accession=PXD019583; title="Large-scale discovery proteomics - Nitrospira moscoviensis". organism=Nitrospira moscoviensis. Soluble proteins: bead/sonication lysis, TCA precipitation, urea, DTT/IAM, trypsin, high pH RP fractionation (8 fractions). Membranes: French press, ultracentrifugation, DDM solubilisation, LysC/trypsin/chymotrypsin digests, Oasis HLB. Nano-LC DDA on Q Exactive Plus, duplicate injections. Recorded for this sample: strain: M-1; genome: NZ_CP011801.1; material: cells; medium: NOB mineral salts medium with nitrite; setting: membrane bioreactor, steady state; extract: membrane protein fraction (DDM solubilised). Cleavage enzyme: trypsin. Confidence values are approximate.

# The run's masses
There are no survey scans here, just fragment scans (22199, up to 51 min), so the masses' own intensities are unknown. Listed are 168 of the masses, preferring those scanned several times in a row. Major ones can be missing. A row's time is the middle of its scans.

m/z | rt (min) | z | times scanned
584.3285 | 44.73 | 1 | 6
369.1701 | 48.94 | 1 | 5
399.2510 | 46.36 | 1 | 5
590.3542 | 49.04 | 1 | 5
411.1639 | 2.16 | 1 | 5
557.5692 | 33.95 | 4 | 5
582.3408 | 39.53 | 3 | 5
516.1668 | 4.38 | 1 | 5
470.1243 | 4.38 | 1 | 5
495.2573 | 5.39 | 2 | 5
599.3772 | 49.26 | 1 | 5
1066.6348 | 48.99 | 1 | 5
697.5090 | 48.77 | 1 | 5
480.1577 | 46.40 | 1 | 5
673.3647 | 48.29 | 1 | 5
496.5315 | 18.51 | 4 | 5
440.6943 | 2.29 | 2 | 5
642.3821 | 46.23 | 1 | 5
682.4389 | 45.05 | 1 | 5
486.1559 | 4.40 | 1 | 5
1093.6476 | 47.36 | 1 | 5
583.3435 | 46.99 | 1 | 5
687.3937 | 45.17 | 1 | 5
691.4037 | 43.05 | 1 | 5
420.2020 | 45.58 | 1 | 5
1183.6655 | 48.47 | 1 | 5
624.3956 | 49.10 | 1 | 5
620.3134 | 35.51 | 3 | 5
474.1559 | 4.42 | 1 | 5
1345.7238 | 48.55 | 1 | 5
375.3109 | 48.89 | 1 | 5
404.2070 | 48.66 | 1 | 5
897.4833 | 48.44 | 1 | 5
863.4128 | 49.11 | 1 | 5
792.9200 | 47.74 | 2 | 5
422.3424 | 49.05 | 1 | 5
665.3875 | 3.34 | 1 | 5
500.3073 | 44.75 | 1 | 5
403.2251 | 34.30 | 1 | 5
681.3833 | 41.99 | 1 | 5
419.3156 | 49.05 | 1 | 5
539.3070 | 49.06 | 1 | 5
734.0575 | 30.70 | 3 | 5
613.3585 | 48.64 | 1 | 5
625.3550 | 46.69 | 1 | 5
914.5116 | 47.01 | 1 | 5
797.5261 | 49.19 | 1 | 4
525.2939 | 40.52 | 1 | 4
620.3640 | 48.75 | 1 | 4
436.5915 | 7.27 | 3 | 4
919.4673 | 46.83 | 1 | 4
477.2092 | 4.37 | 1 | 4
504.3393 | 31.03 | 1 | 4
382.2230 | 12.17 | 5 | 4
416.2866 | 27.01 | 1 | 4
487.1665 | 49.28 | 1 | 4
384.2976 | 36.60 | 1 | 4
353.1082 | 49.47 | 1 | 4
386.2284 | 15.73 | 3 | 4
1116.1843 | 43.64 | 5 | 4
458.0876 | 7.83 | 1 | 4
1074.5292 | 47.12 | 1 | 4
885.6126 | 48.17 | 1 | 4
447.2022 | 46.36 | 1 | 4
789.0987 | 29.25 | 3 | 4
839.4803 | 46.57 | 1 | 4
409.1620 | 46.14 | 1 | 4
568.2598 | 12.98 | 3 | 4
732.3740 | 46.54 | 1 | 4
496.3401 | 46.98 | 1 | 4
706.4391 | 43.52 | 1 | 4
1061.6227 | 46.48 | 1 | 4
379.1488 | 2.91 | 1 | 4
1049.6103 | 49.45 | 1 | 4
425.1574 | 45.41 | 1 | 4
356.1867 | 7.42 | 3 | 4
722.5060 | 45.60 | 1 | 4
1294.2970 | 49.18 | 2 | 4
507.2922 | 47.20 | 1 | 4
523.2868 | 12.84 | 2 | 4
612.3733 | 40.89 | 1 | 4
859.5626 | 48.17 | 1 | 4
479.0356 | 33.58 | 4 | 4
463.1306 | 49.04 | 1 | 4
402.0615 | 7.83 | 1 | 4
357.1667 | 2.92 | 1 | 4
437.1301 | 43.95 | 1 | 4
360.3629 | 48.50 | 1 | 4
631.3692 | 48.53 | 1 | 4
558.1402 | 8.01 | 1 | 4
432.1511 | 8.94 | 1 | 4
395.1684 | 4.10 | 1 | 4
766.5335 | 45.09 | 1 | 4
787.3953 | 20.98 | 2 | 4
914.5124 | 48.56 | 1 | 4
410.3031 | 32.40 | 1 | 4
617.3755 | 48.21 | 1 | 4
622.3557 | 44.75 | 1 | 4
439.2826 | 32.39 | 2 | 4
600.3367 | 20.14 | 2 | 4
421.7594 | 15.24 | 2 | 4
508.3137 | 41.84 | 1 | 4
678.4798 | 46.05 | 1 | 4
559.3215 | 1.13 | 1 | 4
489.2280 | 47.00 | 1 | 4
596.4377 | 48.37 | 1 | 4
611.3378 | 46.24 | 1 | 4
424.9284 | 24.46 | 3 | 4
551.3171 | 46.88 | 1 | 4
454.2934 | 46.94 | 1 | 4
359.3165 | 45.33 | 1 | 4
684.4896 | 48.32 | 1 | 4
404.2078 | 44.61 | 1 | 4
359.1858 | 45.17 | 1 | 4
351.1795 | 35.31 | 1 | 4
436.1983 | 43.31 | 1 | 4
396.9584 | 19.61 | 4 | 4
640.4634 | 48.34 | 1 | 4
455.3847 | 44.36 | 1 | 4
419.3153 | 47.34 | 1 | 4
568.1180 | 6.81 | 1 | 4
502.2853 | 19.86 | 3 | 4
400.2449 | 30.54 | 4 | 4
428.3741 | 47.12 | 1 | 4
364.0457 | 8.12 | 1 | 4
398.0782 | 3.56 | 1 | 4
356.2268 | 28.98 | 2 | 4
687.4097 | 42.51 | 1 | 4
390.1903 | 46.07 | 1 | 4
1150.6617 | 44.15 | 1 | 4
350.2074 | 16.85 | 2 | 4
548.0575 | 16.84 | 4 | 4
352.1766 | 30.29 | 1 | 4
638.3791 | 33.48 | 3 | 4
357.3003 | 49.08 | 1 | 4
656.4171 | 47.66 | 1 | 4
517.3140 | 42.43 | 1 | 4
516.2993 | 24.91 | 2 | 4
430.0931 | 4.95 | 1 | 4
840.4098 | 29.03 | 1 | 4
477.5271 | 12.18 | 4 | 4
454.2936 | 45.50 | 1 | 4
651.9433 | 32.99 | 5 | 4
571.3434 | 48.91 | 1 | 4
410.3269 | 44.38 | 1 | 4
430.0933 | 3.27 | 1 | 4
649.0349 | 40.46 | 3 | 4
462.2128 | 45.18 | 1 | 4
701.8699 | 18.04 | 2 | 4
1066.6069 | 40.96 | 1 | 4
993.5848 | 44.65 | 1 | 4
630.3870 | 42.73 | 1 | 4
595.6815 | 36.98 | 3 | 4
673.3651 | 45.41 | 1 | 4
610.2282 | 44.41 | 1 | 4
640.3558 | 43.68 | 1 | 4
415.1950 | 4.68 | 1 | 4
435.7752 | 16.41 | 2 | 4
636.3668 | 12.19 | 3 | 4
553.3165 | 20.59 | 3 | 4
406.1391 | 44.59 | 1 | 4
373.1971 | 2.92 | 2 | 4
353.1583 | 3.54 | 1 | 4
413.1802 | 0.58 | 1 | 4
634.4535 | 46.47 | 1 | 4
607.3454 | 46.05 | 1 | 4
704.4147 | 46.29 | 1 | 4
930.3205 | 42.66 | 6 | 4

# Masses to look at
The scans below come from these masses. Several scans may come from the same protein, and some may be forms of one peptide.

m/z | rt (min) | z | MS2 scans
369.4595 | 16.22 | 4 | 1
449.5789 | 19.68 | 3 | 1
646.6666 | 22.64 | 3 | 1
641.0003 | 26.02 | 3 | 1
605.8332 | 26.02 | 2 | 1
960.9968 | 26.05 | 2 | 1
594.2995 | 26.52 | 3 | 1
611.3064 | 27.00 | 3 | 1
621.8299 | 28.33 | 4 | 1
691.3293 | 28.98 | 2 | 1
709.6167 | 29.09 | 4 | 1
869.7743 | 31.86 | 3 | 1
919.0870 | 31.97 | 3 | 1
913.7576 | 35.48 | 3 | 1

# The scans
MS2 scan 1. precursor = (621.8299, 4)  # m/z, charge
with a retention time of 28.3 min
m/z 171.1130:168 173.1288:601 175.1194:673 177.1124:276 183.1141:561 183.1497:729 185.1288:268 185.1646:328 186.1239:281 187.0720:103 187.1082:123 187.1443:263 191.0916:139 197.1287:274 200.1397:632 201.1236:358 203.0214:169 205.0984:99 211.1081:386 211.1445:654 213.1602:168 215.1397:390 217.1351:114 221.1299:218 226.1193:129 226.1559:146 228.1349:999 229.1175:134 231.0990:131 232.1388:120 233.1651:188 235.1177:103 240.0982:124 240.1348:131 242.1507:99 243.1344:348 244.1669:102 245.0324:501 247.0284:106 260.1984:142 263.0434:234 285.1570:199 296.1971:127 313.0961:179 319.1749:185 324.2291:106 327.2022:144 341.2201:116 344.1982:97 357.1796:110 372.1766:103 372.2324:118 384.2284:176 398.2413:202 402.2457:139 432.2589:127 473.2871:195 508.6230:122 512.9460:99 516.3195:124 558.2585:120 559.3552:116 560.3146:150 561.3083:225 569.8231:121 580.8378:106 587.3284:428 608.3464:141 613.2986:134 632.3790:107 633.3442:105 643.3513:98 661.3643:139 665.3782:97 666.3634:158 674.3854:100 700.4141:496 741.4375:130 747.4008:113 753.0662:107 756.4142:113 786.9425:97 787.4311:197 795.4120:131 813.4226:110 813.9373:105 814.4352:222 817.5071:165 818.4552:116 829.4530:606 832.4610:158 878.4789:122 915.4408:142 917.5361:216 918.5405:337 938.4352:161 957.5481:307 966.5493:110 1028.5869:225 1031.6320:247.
Peak assignments:
228.1349 → b2
175.1194 → y1
200.1397 → a2
829.4530 → y7
700.4141 → y6
587.3284 → y5
211.1081 → b2-17
957.5481 → y8
1028.5869 → y9
473.2871 → y4
402.2457 → y3
569.8231 → y10-18(2+)
341.2201 → b3
357.1796 → internal NLE
753.0662 → y19(3+)
813.9373 → y14(2+)
372.1766 → internal LEE
643.3513 → y11(2+)
Plausible peptides:
#1 LNLEEMKNNLEQAKELNAQVR	very high, 99%

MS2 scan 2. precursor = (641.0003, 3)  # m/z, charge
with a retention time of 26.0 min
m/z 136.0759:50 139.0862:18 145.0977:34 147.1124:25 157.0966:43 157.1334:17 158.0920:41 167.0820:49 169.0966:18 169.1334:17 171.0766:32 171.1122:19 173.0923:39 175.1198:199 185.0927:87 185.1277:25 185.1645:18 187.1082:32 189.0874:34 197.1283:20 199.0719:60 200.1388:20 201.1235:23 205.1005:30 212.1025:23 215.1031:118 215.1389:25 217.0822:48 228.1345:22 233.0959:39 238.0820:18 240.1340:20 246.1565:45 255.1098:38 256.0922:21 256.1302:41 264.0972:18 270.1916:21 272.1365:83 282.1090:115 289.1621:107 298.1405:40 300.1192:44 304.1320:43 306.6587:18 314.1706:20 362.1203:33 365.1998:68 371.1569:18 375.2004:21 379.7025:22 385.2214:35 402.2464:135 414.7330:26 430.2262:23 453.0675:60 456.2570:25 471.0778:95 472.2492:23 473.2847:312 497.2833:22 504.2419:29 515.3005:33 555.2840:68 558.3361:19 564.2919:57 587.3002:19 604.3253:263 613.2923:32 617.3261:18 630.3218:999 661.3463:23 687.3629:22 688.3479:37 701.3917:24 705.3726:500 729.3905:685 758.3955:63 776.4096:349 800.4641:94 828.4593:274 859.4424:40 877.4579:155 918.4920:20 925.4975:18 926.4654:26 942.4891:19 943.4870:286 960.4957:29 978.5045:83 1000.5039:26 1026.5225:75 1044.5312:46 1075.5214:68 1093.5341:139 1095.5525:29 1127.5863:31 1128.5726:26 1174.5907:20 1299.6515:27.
Peak assignments:
630.3218 → b6
729.3905 → b7
705.3726 → y6
776.4096 → y7
473.2847 → y4
943.4870 → b9
828.4593 → b8
604.3253 → y5
175.1198 → y1
877.4579 → y8
1093.5341 → y10
402.2464 → y3
215.1031 → internal DV
289.1621 → y2
800.4641 → a8
978.5045 → y9
272.1365 → y2-17
1026.5225 → b10-18
365.1998 → b7(2+)
1075.5214 → y10-18
758.3955 → y7-18
199.0719 → internal TD-18
564.2919 → b11-18(2+)
217.0822 → internal TD
1044.5312 → b10
304.1320 → internal ATM
158.0920 → y1-17
859.4424 → y8-18
233.0959 → internal TM
173.0923 → internal TA
688.3479 → y6-17
385.2214 → y3-17
189.0874 → internal TD-28
145.0977 → internal TA-28
613.2923 → b6-17
187.1082 → internal DV-28
205.1005 → internal TM-28
960.4957 → y9-18
1299.6515 → b13-18
414.7330 → b8(2+)
926.4654 → b9-17
456.2570 → y4-17
185.1277 → internal AL
701.3917 → a7
430.2262 → y8-18(2+)
472.2492 → b9(2+)
201.1235 → internal LS
228.1345 → internal LN
379.7025 → y7-18(2+)
687.3629 → y6-18
497.2833 → b5-18
270.1916 → b2
1174.5907 → y11-18
200.1388 → internal LN-28
314.1706 → internal DVV
587.3002 → y5-17
306.6587 → b6-18(2+)
157.1334 → internal AL-28
Plausible peptides:
#1 RLSGTDVVDTTATMALNR	very high, 99%

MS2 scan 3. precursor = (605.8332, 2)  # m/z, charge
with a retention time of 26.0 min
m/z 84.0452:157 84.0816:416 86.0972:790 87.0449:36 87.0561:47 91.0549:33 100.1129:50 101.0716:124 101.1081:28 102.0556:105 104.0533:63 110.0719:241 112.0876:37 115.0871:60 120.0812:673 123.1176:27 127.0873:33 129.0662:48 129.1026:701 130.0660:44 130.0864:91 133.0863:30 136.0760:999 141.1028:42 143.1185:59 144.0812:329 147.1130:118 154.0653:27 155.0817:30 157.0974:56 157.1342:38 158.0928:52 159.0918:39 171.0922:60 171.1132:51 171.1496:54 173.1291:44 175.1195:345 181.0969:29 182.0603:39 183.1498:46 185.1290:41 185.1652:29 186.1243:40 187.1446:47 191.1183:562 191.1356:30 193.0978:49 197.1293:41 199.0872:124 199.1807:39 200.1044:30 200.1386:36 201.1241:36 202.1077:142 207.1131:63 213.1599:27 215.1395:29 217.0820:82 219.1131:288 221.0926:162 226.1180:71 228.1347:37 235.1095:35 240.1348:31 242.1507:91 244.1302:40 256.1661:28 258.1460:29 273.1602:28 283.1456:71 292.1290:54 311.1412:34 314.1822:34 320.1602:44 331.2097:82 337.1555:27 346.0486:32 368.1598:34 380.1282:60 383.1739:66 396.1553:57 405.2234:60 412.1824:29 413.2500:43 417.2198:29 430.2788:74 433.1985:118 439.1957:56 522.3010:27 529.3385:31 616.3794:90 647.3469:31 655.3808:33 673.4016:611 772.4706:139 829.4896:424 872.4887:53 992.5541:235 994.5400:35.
Peak assignments:
136.0760 → imm. Y
129.1026 → internal GV-28
120.0812 → imm. F
673.4016 → y7
191.1183 → a2
829.4896 → y9
175.1195 → y1
219.1131 → b2
992.5541 → y10
221.0926 → internal YG
772.4706 → y8
616.3794 → y6
331.2097 → y3
430.2788 → y4
226.1180 → internal VGS-18
283.1456 → internal FY-28
439.1957 → b4
157.0974 → internal GV
158.0928 → y1-17
193.0978 → internal YG-28
320.1602 → internal YGV
413.2500 → y4-17
244.1302 → internal VGS
112.0876 → imm. R-17
311.1412 → internal FY
368.1598 → internal FYG
314.1822 → y3-17
256.1661 → internal VVG
Plausible peptides:
#1 AFYGVGSVVGVR	very high, 99%

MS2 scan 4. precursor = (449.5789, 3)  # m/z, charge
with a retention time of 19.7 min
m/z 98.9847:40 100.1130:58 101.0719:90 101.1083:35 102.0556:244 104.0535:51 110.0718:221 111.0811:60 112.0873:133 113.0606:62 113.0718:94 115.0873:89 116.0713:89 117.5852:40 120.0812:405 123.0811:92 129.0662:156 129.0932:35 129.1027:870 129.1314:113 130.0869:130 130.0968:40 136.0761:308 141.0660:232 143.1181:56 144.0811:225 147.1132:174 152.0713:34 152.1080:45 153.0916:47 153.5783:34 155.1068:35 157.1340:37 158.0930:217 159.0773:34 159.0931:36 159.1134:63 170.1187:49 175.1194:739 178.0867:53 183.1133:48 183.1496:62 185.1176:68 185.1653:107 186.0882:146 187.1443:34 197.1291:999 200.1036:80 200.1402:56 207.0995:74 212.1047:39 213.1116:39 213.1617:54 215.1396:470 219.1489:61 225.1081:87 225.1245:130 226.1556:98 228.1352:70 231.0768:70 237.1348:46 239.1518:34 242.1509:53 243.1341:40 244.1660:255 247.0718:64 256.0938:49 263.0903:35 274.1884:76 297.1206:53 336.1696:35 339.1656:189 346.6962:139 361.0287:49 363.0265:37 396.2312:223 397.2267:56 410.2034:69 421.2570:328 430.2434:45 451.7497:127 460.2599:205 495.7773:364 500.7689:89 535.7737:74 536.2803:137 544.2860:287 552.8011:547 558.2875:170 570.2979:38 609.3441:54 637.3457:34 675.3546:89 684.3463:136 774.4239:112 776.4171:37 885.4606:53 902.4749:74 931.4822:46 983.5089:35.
Peak assignments:
175.1194 → y1
552.8011 → y9(2+)
215.1396 → a2
120.0812 → imm. F
495.7773 → y8(2+)
421.2570 → y3
544.2860 → y9-17(2+)
102.0556 → a1
396.2312 → y6(2+)
158.0930 → y1-17
460.2599 → y7(2+)
339.1656 → b3-18
186.0882 → internal NA
346.6962 → y5(2+)
536.2803 → y4
112.0873 → imm. R-17
225.1245 → b2-18
451.7497 → y7-17(2+)
774.4239 → y6-17
101.0719 → imm. Q
675.3546 → y5-17
200.1036 → internal AQ
274.1884 → y2
228.1352 → internal LN
410.2034 → b4-18
200.1402 → internal LN-28
609.3441 → y10(2+)
243.1341 → b2
Plausible peptides:
#1 ELNAQVRDFVR	very high, 99%

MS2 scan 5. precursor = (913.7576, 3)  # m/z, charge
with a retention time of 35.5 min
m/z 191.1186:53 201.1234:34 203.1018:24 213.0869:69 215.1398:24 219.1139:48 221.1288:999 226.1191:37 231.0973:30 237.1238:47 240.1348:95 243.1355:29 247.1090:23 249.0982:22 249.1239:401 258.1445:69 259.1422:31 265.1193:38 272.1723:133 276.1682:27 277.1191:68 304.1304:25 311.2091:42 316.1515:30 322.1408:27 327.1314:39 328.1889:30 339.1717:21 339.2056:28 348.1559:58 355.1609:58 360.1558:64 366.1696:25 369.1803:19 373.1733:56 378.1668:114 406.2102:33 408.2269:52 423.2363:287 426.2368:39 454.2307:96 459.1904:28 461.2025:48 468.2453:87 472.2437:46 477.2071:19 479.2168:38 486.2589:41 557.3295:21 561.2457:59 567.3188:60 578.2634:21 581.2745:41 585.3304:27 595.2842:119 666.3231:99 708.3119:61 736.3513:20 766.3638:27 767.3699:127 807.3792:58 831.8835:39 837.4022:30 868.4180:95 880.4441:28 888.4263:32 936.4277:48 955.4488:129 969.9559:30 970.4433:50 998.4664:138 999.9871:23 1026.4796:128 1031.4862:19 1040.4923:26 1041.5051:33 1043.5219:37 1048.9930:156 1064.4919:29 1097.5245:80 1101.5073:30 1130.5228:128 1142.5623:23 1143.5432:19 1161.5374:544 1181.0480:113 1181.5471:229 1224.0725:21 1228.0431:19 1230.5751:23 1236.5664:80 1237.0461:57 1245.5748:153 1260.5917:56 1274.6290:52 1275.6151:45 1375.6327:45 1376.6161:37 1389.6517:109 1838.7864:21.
Peak assignments:
221.1288 → a2
249.1239 → b2
423.2363 → y3
1181.5471 → y21(2+) iso1
1048.9930 → y19(2+)
1245.5748 → y22(2+)
998.4664 → y18(2+)
955.4488 → y9
1026.4796 → y10
1130.5228 → y20(2+)
767.3699 → y7
595.2842 → y5
378.1668 → b3
1181.0480 → y21(2+)
666.3231 → y6
868.4180 → y8
1097.5245 → y11
1236.5664 → y22-18(2+)
213.0869 → internal ET-18
277.1191 → internal FE
360.1558 → b3-18
348.1559 → internal TYT-18
1237.0461 → y22-17(2+)
1260.5917 → y12
461.2025 → b4-18
237.1238 → internal TY-28
831.8835 → y15(2+)
265.1193 → internal TY
479.2168 → b4
406.2102 → y3-17
888.4263 → y16(2+)
259.1422 → y2-17
969.9559 → y17(2+)
231.0973 → internal ET
322.1408 → internal YTG
766.3638 → y14(2+)
276.1682 → y2
304.1304 → internal YTG-18
366.1696 → internal TYT
203.1018 → internal TT
247.1090 → internal TY-18
578.2634 → y5-17
Plausible peptides:
#1 TFETYTGYLMRDYAASTTAGDFTR via the M+1 peak	very high, 99%

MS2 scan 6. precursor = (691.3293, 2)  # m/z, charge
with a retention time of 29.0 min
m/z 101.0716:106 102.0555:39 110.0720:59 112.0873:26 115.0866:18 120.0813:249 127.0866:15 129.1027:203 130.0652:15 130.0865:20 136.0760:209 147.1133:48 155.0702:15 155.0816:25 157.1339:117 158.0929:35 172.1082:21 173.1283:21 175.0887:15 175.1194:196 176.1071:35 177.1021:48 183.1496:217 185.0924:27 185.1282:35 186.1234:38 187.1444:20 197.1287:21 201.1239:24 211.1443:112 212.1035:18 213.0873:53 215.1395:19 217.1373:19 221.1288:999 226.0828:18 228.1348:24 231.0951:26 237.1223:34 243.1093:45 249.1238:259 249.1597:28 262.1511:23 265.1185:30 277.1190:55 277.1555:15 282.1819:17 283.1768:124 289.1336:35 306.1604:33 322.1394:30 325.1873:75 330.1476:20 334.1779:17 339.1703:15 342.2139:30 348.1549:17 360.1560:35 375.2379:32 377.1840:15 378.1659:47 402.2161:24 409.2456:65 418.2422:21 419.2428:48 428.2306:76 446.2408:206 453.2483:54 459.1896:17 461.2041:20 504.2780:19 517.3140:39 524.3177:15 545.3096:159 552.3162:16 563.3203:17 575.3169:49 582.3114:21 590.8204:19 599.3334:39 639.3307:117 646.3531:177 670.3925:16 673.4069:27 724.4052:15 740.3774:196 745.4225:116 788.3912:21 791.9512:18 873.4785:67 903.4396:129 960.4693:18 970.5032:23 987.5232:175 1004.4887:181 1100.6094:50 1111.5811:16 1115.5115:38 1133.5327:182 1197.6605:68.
Peak assignments:
221.1288 → a2
249.1238 → b2
120.0813 → imm. F
136.0760 → imm. Y
175.1194 → y1
740.3774 → y6
1133.5327 → y9
1004.4887 → y8
903.4396 → y7
639.3307 → y5
277.1190 → internal FE
419.2428 → y3
378.1659 → b3
102.0555 → imm. E
1115.5115 → y9-18
289.1336 → y2-17
158.0929 → y1-17
360.1560 → b3-18
237.1223 → internal TY-28
306.1604 → y2
322.1394 → internal YTG
265.1185 → internal TY
249.1597 → internal YL-28
112.0873 → imm. R-17
402.2161 → y3-17
582.3114 → y4
461.2041 → b4-18
334.1779 → internal GYL
277.1555 → internal YL
Plausible peptides:
#1 TFETYTGYLMR	very high, 99%
Apparently also in the isolation window: AIPLNQVAAELSR (2+, m/z 691.40): b2 185.1282, y2 262.1511, b3 282.1819, y3 375.2379, y4 504.2780, y5 575.3169, y6 646.3531, y7 745.4225, y8 873.4785, y9 987.5232, y10 1100.6094, y11 1197.6605

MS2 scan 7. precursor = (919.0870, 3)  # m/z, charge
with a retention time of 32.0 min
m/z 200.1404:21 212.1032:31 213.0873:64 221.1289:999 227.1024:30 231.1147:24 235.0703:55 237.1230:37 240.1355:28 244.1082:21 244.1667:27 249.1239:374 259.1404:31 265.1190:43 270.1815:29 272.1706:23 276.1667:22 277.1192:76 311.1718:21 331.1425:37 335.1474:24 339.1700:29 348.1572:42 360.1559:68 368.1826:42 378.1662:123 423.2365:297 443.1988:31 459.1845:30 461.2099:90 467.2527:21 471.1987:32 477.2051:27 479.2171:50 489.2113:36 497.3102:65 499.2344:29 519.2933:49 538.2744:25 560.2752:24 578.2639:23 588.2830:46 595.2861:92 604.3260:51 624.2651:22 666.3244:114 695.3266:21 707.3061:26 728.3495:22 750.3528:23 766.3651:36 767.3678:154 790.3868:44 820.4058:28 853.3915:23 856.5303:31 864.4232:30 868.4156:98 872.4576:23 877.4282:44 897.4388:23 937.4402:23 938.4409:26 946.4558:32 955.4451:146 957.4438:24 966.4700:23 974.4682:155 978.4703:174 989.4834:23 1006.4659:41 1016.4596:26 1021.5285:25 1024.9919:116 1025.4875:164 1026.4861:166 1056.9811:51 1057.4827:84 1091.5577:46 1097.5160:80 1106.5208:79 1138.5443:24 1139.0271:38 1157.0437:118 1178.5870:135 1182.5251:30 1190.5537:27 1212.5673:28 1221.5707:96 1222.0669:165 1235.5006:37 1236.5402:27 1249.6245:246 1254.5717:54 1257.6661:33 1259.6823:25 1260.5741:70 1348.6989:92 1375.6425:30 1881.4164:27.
Peak assignments:
221.1289 → a2
249.1239 → b2
423.2365 → y3
1026.4861 → y10
1025.4875 → y19-64(2+) iso1
974.4682 → y18-64(2+)
767.3678 → y7
955.4451 → y9
378.1662 → b3
1024.9919 → y19-64(2+)
666.3244 → y6
868.4156 → y8
595.2861 → y5
461.2099 → b4-18
1057.4827 → y19(2+) iso1
1097.5160 → y11
277.1192 → internal FE
1260.5741 → y12
360.1559 → b3-18
1056.9811 → y19(2+)
479.2171 → b4
265.1190 → internal TY
1006.4659 → y18(2+)
237.1230 → internal TY-28
766.3651 → y14(2+)
259.1404 → y2-17
938.4409 → y9-18 iso1
231.1147 → b2-18
578.2639 → y5-17
750.3528 → y7-17
937.4402 → y9-18
276.1667 → y2
624.2651 → b5-18
Plausible peptides:
#1 TFETYTGYLM[+15.9949]RDYAASTTAGDFTR via the M+1 peak	very high, 99%

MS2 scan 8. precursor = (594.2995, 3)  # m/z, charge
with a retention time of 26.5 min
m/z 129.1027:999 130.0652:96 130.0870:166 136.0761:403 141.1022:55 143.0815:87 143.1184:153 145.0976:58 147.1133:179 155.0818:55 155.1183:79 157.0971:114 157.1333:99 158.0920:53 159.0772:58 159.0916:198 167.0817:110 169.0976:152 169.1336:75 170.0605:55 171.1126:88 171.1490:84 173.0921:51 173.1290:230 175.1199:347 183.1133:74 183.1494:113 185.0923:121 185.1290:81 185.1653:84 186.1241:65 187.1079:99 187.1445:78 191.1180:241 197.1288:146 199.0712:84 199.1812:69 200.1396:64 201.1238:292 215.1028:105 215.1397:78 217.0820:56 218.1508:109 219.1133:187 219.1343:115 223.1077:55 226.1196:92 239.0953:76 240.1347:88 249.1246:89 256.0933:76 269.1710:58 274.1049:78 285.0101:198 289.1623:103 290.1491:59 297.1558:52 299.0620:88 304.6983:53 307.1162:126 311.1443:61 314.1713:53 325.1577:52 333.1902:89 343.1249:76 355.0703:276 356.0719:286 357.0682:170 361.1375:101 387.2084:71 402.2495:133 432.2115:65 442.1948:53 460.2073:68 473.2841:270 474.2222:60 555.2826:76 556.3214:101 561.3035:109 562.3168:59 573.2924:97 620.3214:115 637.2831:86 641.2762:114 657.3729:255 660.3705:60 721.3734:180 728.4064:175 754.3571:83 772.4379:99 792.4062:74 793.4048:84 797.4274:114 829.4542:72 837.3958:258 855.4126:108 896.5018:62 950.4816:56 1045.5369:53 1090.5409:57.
Against scan 2, this peptide measures about 140.10 Da lighter. The peaks in common include scan 2's y1, y2, y3 and y4.
Peak assignments:
175.1199 → y1
201.1238 → b2
473.2841 → y4
657.3729 → y6-64
173.1290 → a2
721.3734 → y6
728.4064 → y7-64
402.2495 → y3
620.3214 → y5
289.1623 → y2
556.3214 → y5-64
573.2924 → b6
240.1347 → b3-18
555.2826 → b6-18
183.1133 → b2-18
792.4062 → y7
829.4542 → y8-64
474.2222 → b5
158.0920 → y1-17
1045.5369 → y10-64
Plausible peptides:
#1 LSGTDVVDTTATM[+15.9949]ALNR	very high, 99%

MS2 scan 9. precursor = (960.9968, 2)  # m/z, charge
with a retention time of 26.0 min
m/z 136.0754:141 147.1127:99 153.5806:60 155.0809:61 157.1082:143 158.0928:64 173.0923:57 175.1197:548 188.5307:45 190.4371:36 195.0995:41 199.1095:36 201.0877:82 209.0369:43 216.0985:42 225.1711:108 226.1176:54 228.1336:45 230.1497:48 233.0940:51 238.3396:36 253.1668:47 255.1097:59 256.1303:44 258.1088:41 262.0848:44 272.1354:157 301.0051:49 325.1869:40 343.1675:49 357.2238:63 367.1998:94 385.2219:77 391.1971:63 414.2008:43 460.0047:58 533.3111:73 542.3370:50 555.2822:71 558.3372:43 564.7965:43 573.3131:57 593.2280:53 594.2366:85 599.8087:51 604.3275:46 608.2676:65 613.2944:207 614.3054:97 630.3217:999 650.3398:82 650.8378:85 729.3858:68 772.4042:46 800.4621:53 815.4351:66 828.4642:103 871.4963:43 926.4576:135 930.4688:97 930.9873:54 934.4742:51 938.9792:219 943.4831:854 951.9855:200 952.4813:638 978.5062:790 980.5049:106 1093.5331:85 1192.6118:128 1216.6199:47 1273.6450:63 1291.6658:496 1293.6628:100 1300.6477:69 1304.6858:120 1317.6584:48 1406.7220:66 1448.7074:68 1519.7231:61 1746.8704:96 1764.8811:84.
The same neutral mass as scan 2, at another charge and at about the same time. Shared peaks include scan 2's b6, b7, b8, b9, y1, y5, y9 and y10.
Peak assignments:
630.3217 → b6
943.4831 → b9
978.5062 → y9
952.4813 → parent-17(2+)
175.1197 → y1
1291.6658 → y12
613.2944 → b6-17
951.9855 → parent-18(2+)
272.1354 → y2-17
157.1082 → y1-18
926.4576 → b9-17
1192.6118 → y11
828.4642 → b8
1746.8704 → b17
650.8378 → b13-18(2+) iso1
1093.5331 → y10
1764.8811 → y17
650.3398 → b13-18(2+)
385.2219 → y3-17
1300.6477 → b13-17
1448.7074 → b14
729.3858 → b7
1406.7220 → y13
158.0928 → y1-17
1273.6450 → y12-18
357.2238 → b3
1519.7231 → b15
155.0809 → internal TA-18
173.0923 → internal TA
800.4621 → a8
599.8087 → b12-18(2+)
233.0940 → internal TM
1317.6584 → b13
1216.6199 → b12
253.1668 → b2-17
604.3275 → y5
228.1336 → internal LN
Plausible peptides:
#1 RLSGTDVVDTTATMALNR	very high, 99%

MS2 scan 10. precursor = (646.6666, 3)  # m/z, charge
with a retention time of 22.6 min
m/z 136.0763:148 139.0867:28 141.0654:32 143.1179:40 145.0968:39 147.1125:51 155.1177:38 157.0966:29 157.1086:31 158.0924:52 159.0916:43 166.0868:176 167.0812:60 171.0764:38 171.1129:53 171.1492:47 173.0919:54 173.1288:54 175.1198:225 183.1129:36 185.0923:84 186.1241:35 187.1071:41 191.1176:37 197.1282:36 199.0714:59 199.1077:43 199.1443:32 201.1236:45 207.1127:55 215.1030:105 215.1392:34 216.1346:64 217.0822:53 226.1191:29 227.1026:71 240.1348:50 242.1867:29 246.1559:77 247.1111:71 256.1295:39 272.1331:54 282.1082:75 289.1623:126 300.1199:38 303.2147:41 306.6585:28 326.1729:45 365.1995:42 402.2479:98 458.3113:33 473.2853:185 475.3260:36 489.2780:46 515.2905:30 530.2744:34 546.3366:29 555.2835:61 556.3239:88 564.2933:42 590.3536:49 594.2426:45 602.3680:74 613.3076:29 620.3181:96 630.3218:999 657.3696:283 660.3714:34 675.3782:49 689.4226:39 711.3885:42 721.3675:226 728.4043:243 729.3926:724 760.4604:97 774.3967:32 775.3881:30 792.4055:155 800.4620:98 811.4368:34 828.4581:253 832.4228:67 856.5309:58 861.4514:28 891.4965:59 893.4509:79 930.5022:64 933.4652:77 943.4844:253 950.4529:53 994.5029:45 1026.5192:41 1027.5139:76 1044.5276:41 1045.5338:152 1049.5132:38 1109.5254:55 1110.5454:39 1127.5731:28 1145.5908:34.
Peak assignments:
630.3218 → b6
729.3926 → b7
657.3696 → y6-64
943.4844 → b9
828.4581 → b8
728.4043 → y7-64
721.3675 → y6
175.1198 → y1
473.2853 → y4
792.4055 → y7
1045.5338 → y10-64
289.1623 → y2
215.1030 → internal DV
402.2479 → y3
800.4620 → a8
620.3181 → y5
556.3239 → y5-64
893.4509 → y8
1027.5139 → b10-17
930.5022 → y9-64
199.0714 → internal TD-18
1109.5254 → y10
173.1288 → internal LS-28
272.1331 → y2-17
173.0919 → internal TA
217.0822 → internal TD
158.0924 → y1-17
171.1492 → internal VV-28
201.1236 → internal LS
994.5029 → y9
365.1995 → b7(2+)
711.3885 → b7-18
564.2933 → b11-18(2+)
1044.5276 → b10
187.1071 → internal DV-28
1026.5192 → b10-18
145.0968 → internal TA-28
183.1129 → internal LS-18
811.4368 → b8-17
1145.5908 → b11
199.1443 → internal VV
774.3967 → y7-18
157.1086 → y1-18
515.2905 → b5
775.3881 → y7-17
306.6585 → b6-18(2+)
1127.5731 → b11-18
Plausible peptides:
#1 RLSGTDVVDTTATM[+15.9949]ALNR via the M+1 peak	very high, 99%

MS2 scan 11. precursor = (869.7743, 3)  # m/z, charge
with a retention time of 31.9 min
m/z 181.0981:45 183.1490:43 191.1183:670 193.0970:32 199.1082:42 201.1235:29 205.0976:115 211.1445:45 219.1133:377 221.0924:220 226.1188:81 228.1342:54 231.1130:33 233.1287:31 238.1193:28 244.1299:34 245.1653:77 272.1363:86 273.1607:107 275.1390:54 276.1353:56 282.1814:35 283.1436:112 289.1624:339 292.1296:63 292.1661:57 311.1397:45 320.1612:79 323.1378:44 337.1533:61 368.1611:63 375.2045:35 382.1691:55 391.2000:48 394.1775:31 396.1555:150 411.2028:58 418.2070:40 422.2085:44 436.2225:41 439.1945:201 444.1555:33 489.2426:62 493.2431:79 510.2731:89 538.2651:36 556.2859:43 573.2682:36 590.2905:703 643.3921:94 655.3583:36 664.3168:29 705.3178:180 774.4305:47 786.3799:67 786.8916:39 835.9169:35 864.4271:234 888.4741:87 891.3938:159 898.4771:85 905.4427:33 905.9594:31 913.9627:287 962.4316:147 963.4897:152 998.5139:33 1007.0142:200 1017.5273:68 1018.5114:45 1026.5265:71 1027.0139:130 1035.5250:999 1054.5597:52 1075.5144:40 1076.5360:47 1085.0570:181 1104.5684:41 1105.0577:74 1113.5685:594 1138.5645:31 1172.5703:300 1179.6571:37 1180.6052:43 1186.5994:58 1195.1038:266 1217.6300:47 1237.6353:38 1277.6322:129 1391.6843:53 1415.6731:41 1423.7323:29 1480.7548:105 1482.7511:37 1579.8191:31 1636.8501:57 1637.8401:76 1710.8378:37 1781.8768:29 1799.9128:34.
Peak assignments:
1035.5250 → y19(2+)
590.2905 → y5
191.1183 → a2
1113.5685 → y21(2+)
219.1133 → b2
289.1624 → y2
1172.5703 → y10
913.9627 → y16(2+)
1195.1038 → y22(2+)
864.4271 → y15(2+)
221.0924 → internal YG
439.1945 → b4
1007.0142 → y18(2+)
1085.0570 → y20(2+)
705.3178 → y6
891.3938 → y7
963.4897 → y17(2+)
962.4316 → y8
1027.0139 → y19-17(2+)
283.1436 → internal FY-28
510.2731 → a5
272.1363 → y2-17
226.1188 → internal VGS-18
320.1612 → internal YGV
1105.0577 → y21-17(2+)
1026.5265 → y19-18(2+)
786.3799 → y13(2+)
368.1611 → internal FYG
489.2426 → y4
411.2028 → a4
1186.5994 → y22-17(2+)
1076.5360 → y20-17(2+)
211.1445 → internal PL
311.1397 → internal FY
183.1490 → internal PL-28
1104.5684 → y21-18(2+)
1075.5144 → y9
418.2070 → y3
1710.8378 → y15-17
538.2651 → b5
573.2682 → y5-17
835.9169 → y14(2+)
282.1814 → internal PLA
244.1299 → internal VGS
905.4427 → y16-17(2+)
193.0970 → internal YG-28
664.3168 → b7-18
Plausible peptides:
#1 AFYGVGSVVGVRNEPLAWDTAENR	very high, 99%

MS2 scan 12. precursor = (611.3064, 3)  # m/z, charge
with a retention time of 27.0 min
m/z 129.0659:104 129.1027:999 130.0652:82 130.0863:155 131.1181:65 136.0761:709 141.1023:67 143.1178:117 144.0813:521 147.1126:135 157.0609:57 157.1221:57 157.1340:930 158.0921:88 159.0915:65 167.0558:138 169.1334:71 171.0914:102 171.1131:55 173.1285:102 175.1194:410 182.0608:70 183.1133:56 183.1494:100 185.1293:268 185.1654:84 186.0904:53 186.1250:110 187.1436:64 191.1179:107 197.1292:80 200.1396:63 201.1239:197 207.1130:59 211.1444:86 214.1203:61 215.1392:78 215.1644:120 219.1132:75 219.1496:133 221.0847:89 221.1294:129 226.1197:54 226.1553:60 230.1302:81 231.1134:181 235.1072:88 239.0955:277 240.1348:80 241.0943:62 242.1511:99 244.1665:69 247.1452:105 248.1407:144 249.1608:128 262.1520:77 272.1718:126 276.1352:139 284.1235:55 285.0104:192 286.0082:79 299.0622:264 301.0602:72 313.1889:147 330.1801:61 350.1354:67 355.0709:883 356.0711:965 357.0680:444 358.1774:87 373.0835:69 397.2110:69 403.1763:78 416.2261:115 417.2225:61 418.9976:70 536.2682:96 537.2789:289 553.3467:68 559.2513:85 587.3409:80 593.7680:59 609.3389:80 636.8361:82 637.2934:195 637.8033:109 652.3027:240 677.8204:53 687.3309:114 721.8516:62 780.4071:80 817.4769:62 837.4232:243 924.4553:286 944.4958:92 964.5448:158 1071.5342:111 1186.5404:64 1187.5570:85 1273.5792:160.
Peak assignments:
157.1340 → a2
175.1194 → y1
537.2789 → y4
924.4553 → y8
185.1293 → b2
837.4232 → y7
652.3027 → y5
637.2934 → y11(2+)
1273.5792 → y11
313.1889 → b3
1071.5342 → y9
536.2682 → y9(2+)
158.0921 → y1-17
780.4071 → y6
262.1520 → y2
350.1354 → internal SDF
1186.5404 → y10
721.8516 → b13(2+)
593.7680 → y10(2+)
677.8204 → y12-18(2+)
Plausible peptides:
#1 AIQFVSDFSGKDFQSR	very high, 99%

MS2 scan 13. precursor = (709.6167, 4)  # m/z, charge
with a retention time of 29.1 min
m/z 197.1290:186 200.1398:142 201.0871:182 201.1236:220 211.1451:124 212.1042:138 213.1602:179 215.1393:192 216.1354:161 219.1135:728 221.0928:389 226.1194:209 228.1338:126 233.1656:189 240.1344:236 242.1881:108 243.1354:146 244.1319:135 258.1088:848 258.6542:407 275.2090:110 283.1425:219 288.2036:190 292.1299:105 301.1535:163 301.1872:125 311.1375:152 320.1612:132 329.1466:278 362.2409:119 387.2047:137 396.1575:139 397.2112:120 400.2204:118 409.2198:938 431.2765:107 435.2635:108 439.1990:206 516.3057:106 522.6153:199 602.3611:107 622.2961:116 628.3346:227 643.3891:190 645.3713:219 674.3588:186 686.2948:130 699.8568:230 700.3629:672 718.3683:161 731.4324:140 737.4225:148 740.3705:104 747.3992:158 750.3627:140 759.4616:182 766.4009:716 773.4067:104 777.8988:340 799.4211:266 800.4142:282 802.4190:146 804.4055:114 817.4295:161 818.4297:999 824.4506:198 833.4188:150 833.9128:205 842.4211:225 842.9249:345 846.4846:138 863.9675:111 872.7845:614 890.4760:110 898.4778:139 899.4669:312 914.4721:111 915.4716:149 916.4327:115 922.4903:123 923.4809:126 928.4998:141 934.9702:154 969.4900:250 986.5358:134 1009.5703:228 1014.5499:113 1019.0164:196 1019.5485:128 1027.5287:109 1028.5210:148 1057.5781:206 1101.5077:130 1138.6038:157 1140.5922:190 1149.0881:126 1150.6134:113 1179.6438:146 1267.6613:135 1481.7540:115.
Peak assignments:
818.4297 → y23(3+)
409.2198 → y7(2+)
219.1135 → b2
766.4009 → y21(3+)
700.3629 → y12(2+)
872.7845 → y24(3+)
258.6542 → y4(2+)
800.4142 → y7-17
799.4211 → y22(3+)
969.4900 → y17-17(2+)
226.1194 → internal VGS-18
439.1990 → b4
1019.0164 → y18-17(2+)
1140.5922 → y21-17(2+)
301.1535 → internal GVGS
817.4295 → y7
718.3683 → b14(2+)
747.3992 → y20(3+)
244.1319 → internal VGS
320.1612 → internal YGV
1101.5077 → y9-17
1149.0881 → y21(2+)
1027.5287 → y18(2+)
516.3057 → y4
Plausible peptides:
#1 AFYGVGSVVGVRNEPLAWDTAENRAR via the M+1 peak	high, 90%

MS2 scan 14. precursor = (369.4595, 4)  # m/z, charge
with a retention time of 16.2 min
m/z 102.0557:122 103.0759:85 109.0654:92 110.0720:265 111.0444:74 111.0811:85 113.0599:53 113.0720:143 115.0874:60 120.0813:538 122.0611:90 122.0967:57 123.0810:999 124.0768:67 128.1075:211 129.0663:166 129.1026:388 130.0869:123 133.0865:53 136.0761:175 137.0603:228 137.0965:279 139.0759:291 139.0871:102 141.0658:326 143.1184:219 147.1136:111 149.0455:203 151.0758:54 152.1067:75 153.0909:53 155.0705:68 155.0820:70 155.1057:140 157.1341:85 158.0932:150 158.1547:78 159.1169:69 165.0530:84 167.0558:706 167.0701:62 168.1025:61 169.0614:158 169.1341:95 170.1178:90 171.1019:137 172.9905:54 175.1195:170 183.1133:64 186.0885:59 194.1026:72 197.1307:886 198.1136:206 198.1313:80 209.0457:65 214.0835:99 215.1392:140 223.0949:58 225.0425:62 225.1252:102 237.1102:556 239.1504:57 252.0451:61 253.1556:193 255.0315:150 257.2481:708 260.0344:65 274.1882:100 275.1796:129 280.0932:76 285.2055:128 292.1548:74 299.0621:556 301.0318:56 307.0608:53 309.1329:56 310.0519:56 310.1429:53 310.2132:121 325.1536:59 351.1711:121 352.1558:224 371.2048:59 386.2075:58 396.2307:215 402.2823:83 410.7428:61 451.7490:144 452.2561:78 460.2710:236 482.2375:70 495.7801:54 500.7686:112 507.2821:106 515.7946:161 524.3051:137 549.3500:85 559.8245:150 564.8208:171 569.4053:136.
Against scan 4, the neutral mass is about 128.09 Da heavier. Moved by the same mass, divided by the ion's charge: that scan's y2 to 402.2823 (y3 here), y3 to 549.3500 (y4 here), y5(2+) to 410.7428 (y6(2+) here), y7(2+) to 524.3051 (y8(2+) here), y8(2+) to 559.8245 (y9(2+) here).
Peak assignments:
120.0813 → imm. F
129.1026 → y1-18
515.7946 → y8-17(2+)
559.8245 → y9(2+)
215.1392 → a2
524.3051 → y8(2+)
275.1796 → y4(2+)
285.2055 → y2-18
130.0869 → y1-17
102.0557 → a1
147.1136 → y1
225.1252 → b2-18
549.3500 → y4
402.2823 → y3
410.7428 → y6(2+)
Plausible peptides:
#1 ELNAQVRDFVRK	high, 90%

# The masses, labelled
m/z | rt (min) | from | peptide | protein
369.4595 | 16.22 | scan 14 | ELNAQVRDFVRK | Lipoprotein (A0A0K2GG27)
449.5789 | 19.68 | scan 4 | ELNAQVRDFVR | Lipoprotein (A0A0K2GG27)
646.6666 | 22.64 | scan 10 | RLSGTDVVDTTATM[+15.9949]ALNR via the M+1 peak | rpmI
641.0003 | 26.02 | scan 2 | RLSGTDVVDTTATMALNR | rpmI
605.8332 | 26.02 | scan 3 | AFYGVGSVVGVR | Lipoprotein (A0A0K2GG27)
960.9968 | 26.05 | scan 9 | RLSGTDVVDTTATMALNR | rpmI
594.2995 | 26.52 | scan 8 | LSGTDVVDTTATM[+15.9949]ALNR | rpmI
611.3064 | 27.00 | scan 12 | AIQFVSDFSGKDFQSR | Uncharacterized protein (A0A0K2G911)
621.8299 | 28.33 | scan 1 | LNLEEMKNNLEQAKELNAQVR | Lipoprotein (A0A0K2GG27)
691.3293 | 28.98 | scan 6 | TFETYTGYLMR | Lipoprotein (A0A0K2GG27)
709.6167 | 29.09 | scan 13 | AFYGVGSVVGVRNEPLAWDTAENRAR via the M+1 peak | Lipoprotein (A0A0K2GG27)
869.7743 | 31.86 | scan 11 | AFYGVGSVVGVRNEPLAWDTAENR | Lipoprotein (A0A0K2GG27)
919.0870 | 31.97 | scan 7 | TFETYTGYLM[+15.9949]RDYAASTTAGDFTR via the M+1 peak | Lipoprotein (A0A0K2GG27)
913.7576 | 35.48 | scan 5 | TFETYTGYLMRDYAASTTAGDFTR via the M+1 peak | Lipoprotein (A0A0K2GG27)

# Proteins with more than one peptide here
- Scans 1, 3, 4, 5, 6, 7, 11, 13 and 14: 8 peptides of Lipoprotein (NITMOv2_3178, A0A0K2GG27). These scans cover residues 48-73, 79-102 and 144-169 of its 188 residues.
- Scans 2, 8, 9 and 10: 2 peptides of Large ribosomal subunit protein bL35 (rpmI, A0A0K2G751). These scans cover residues 42-59 of its 64 residues.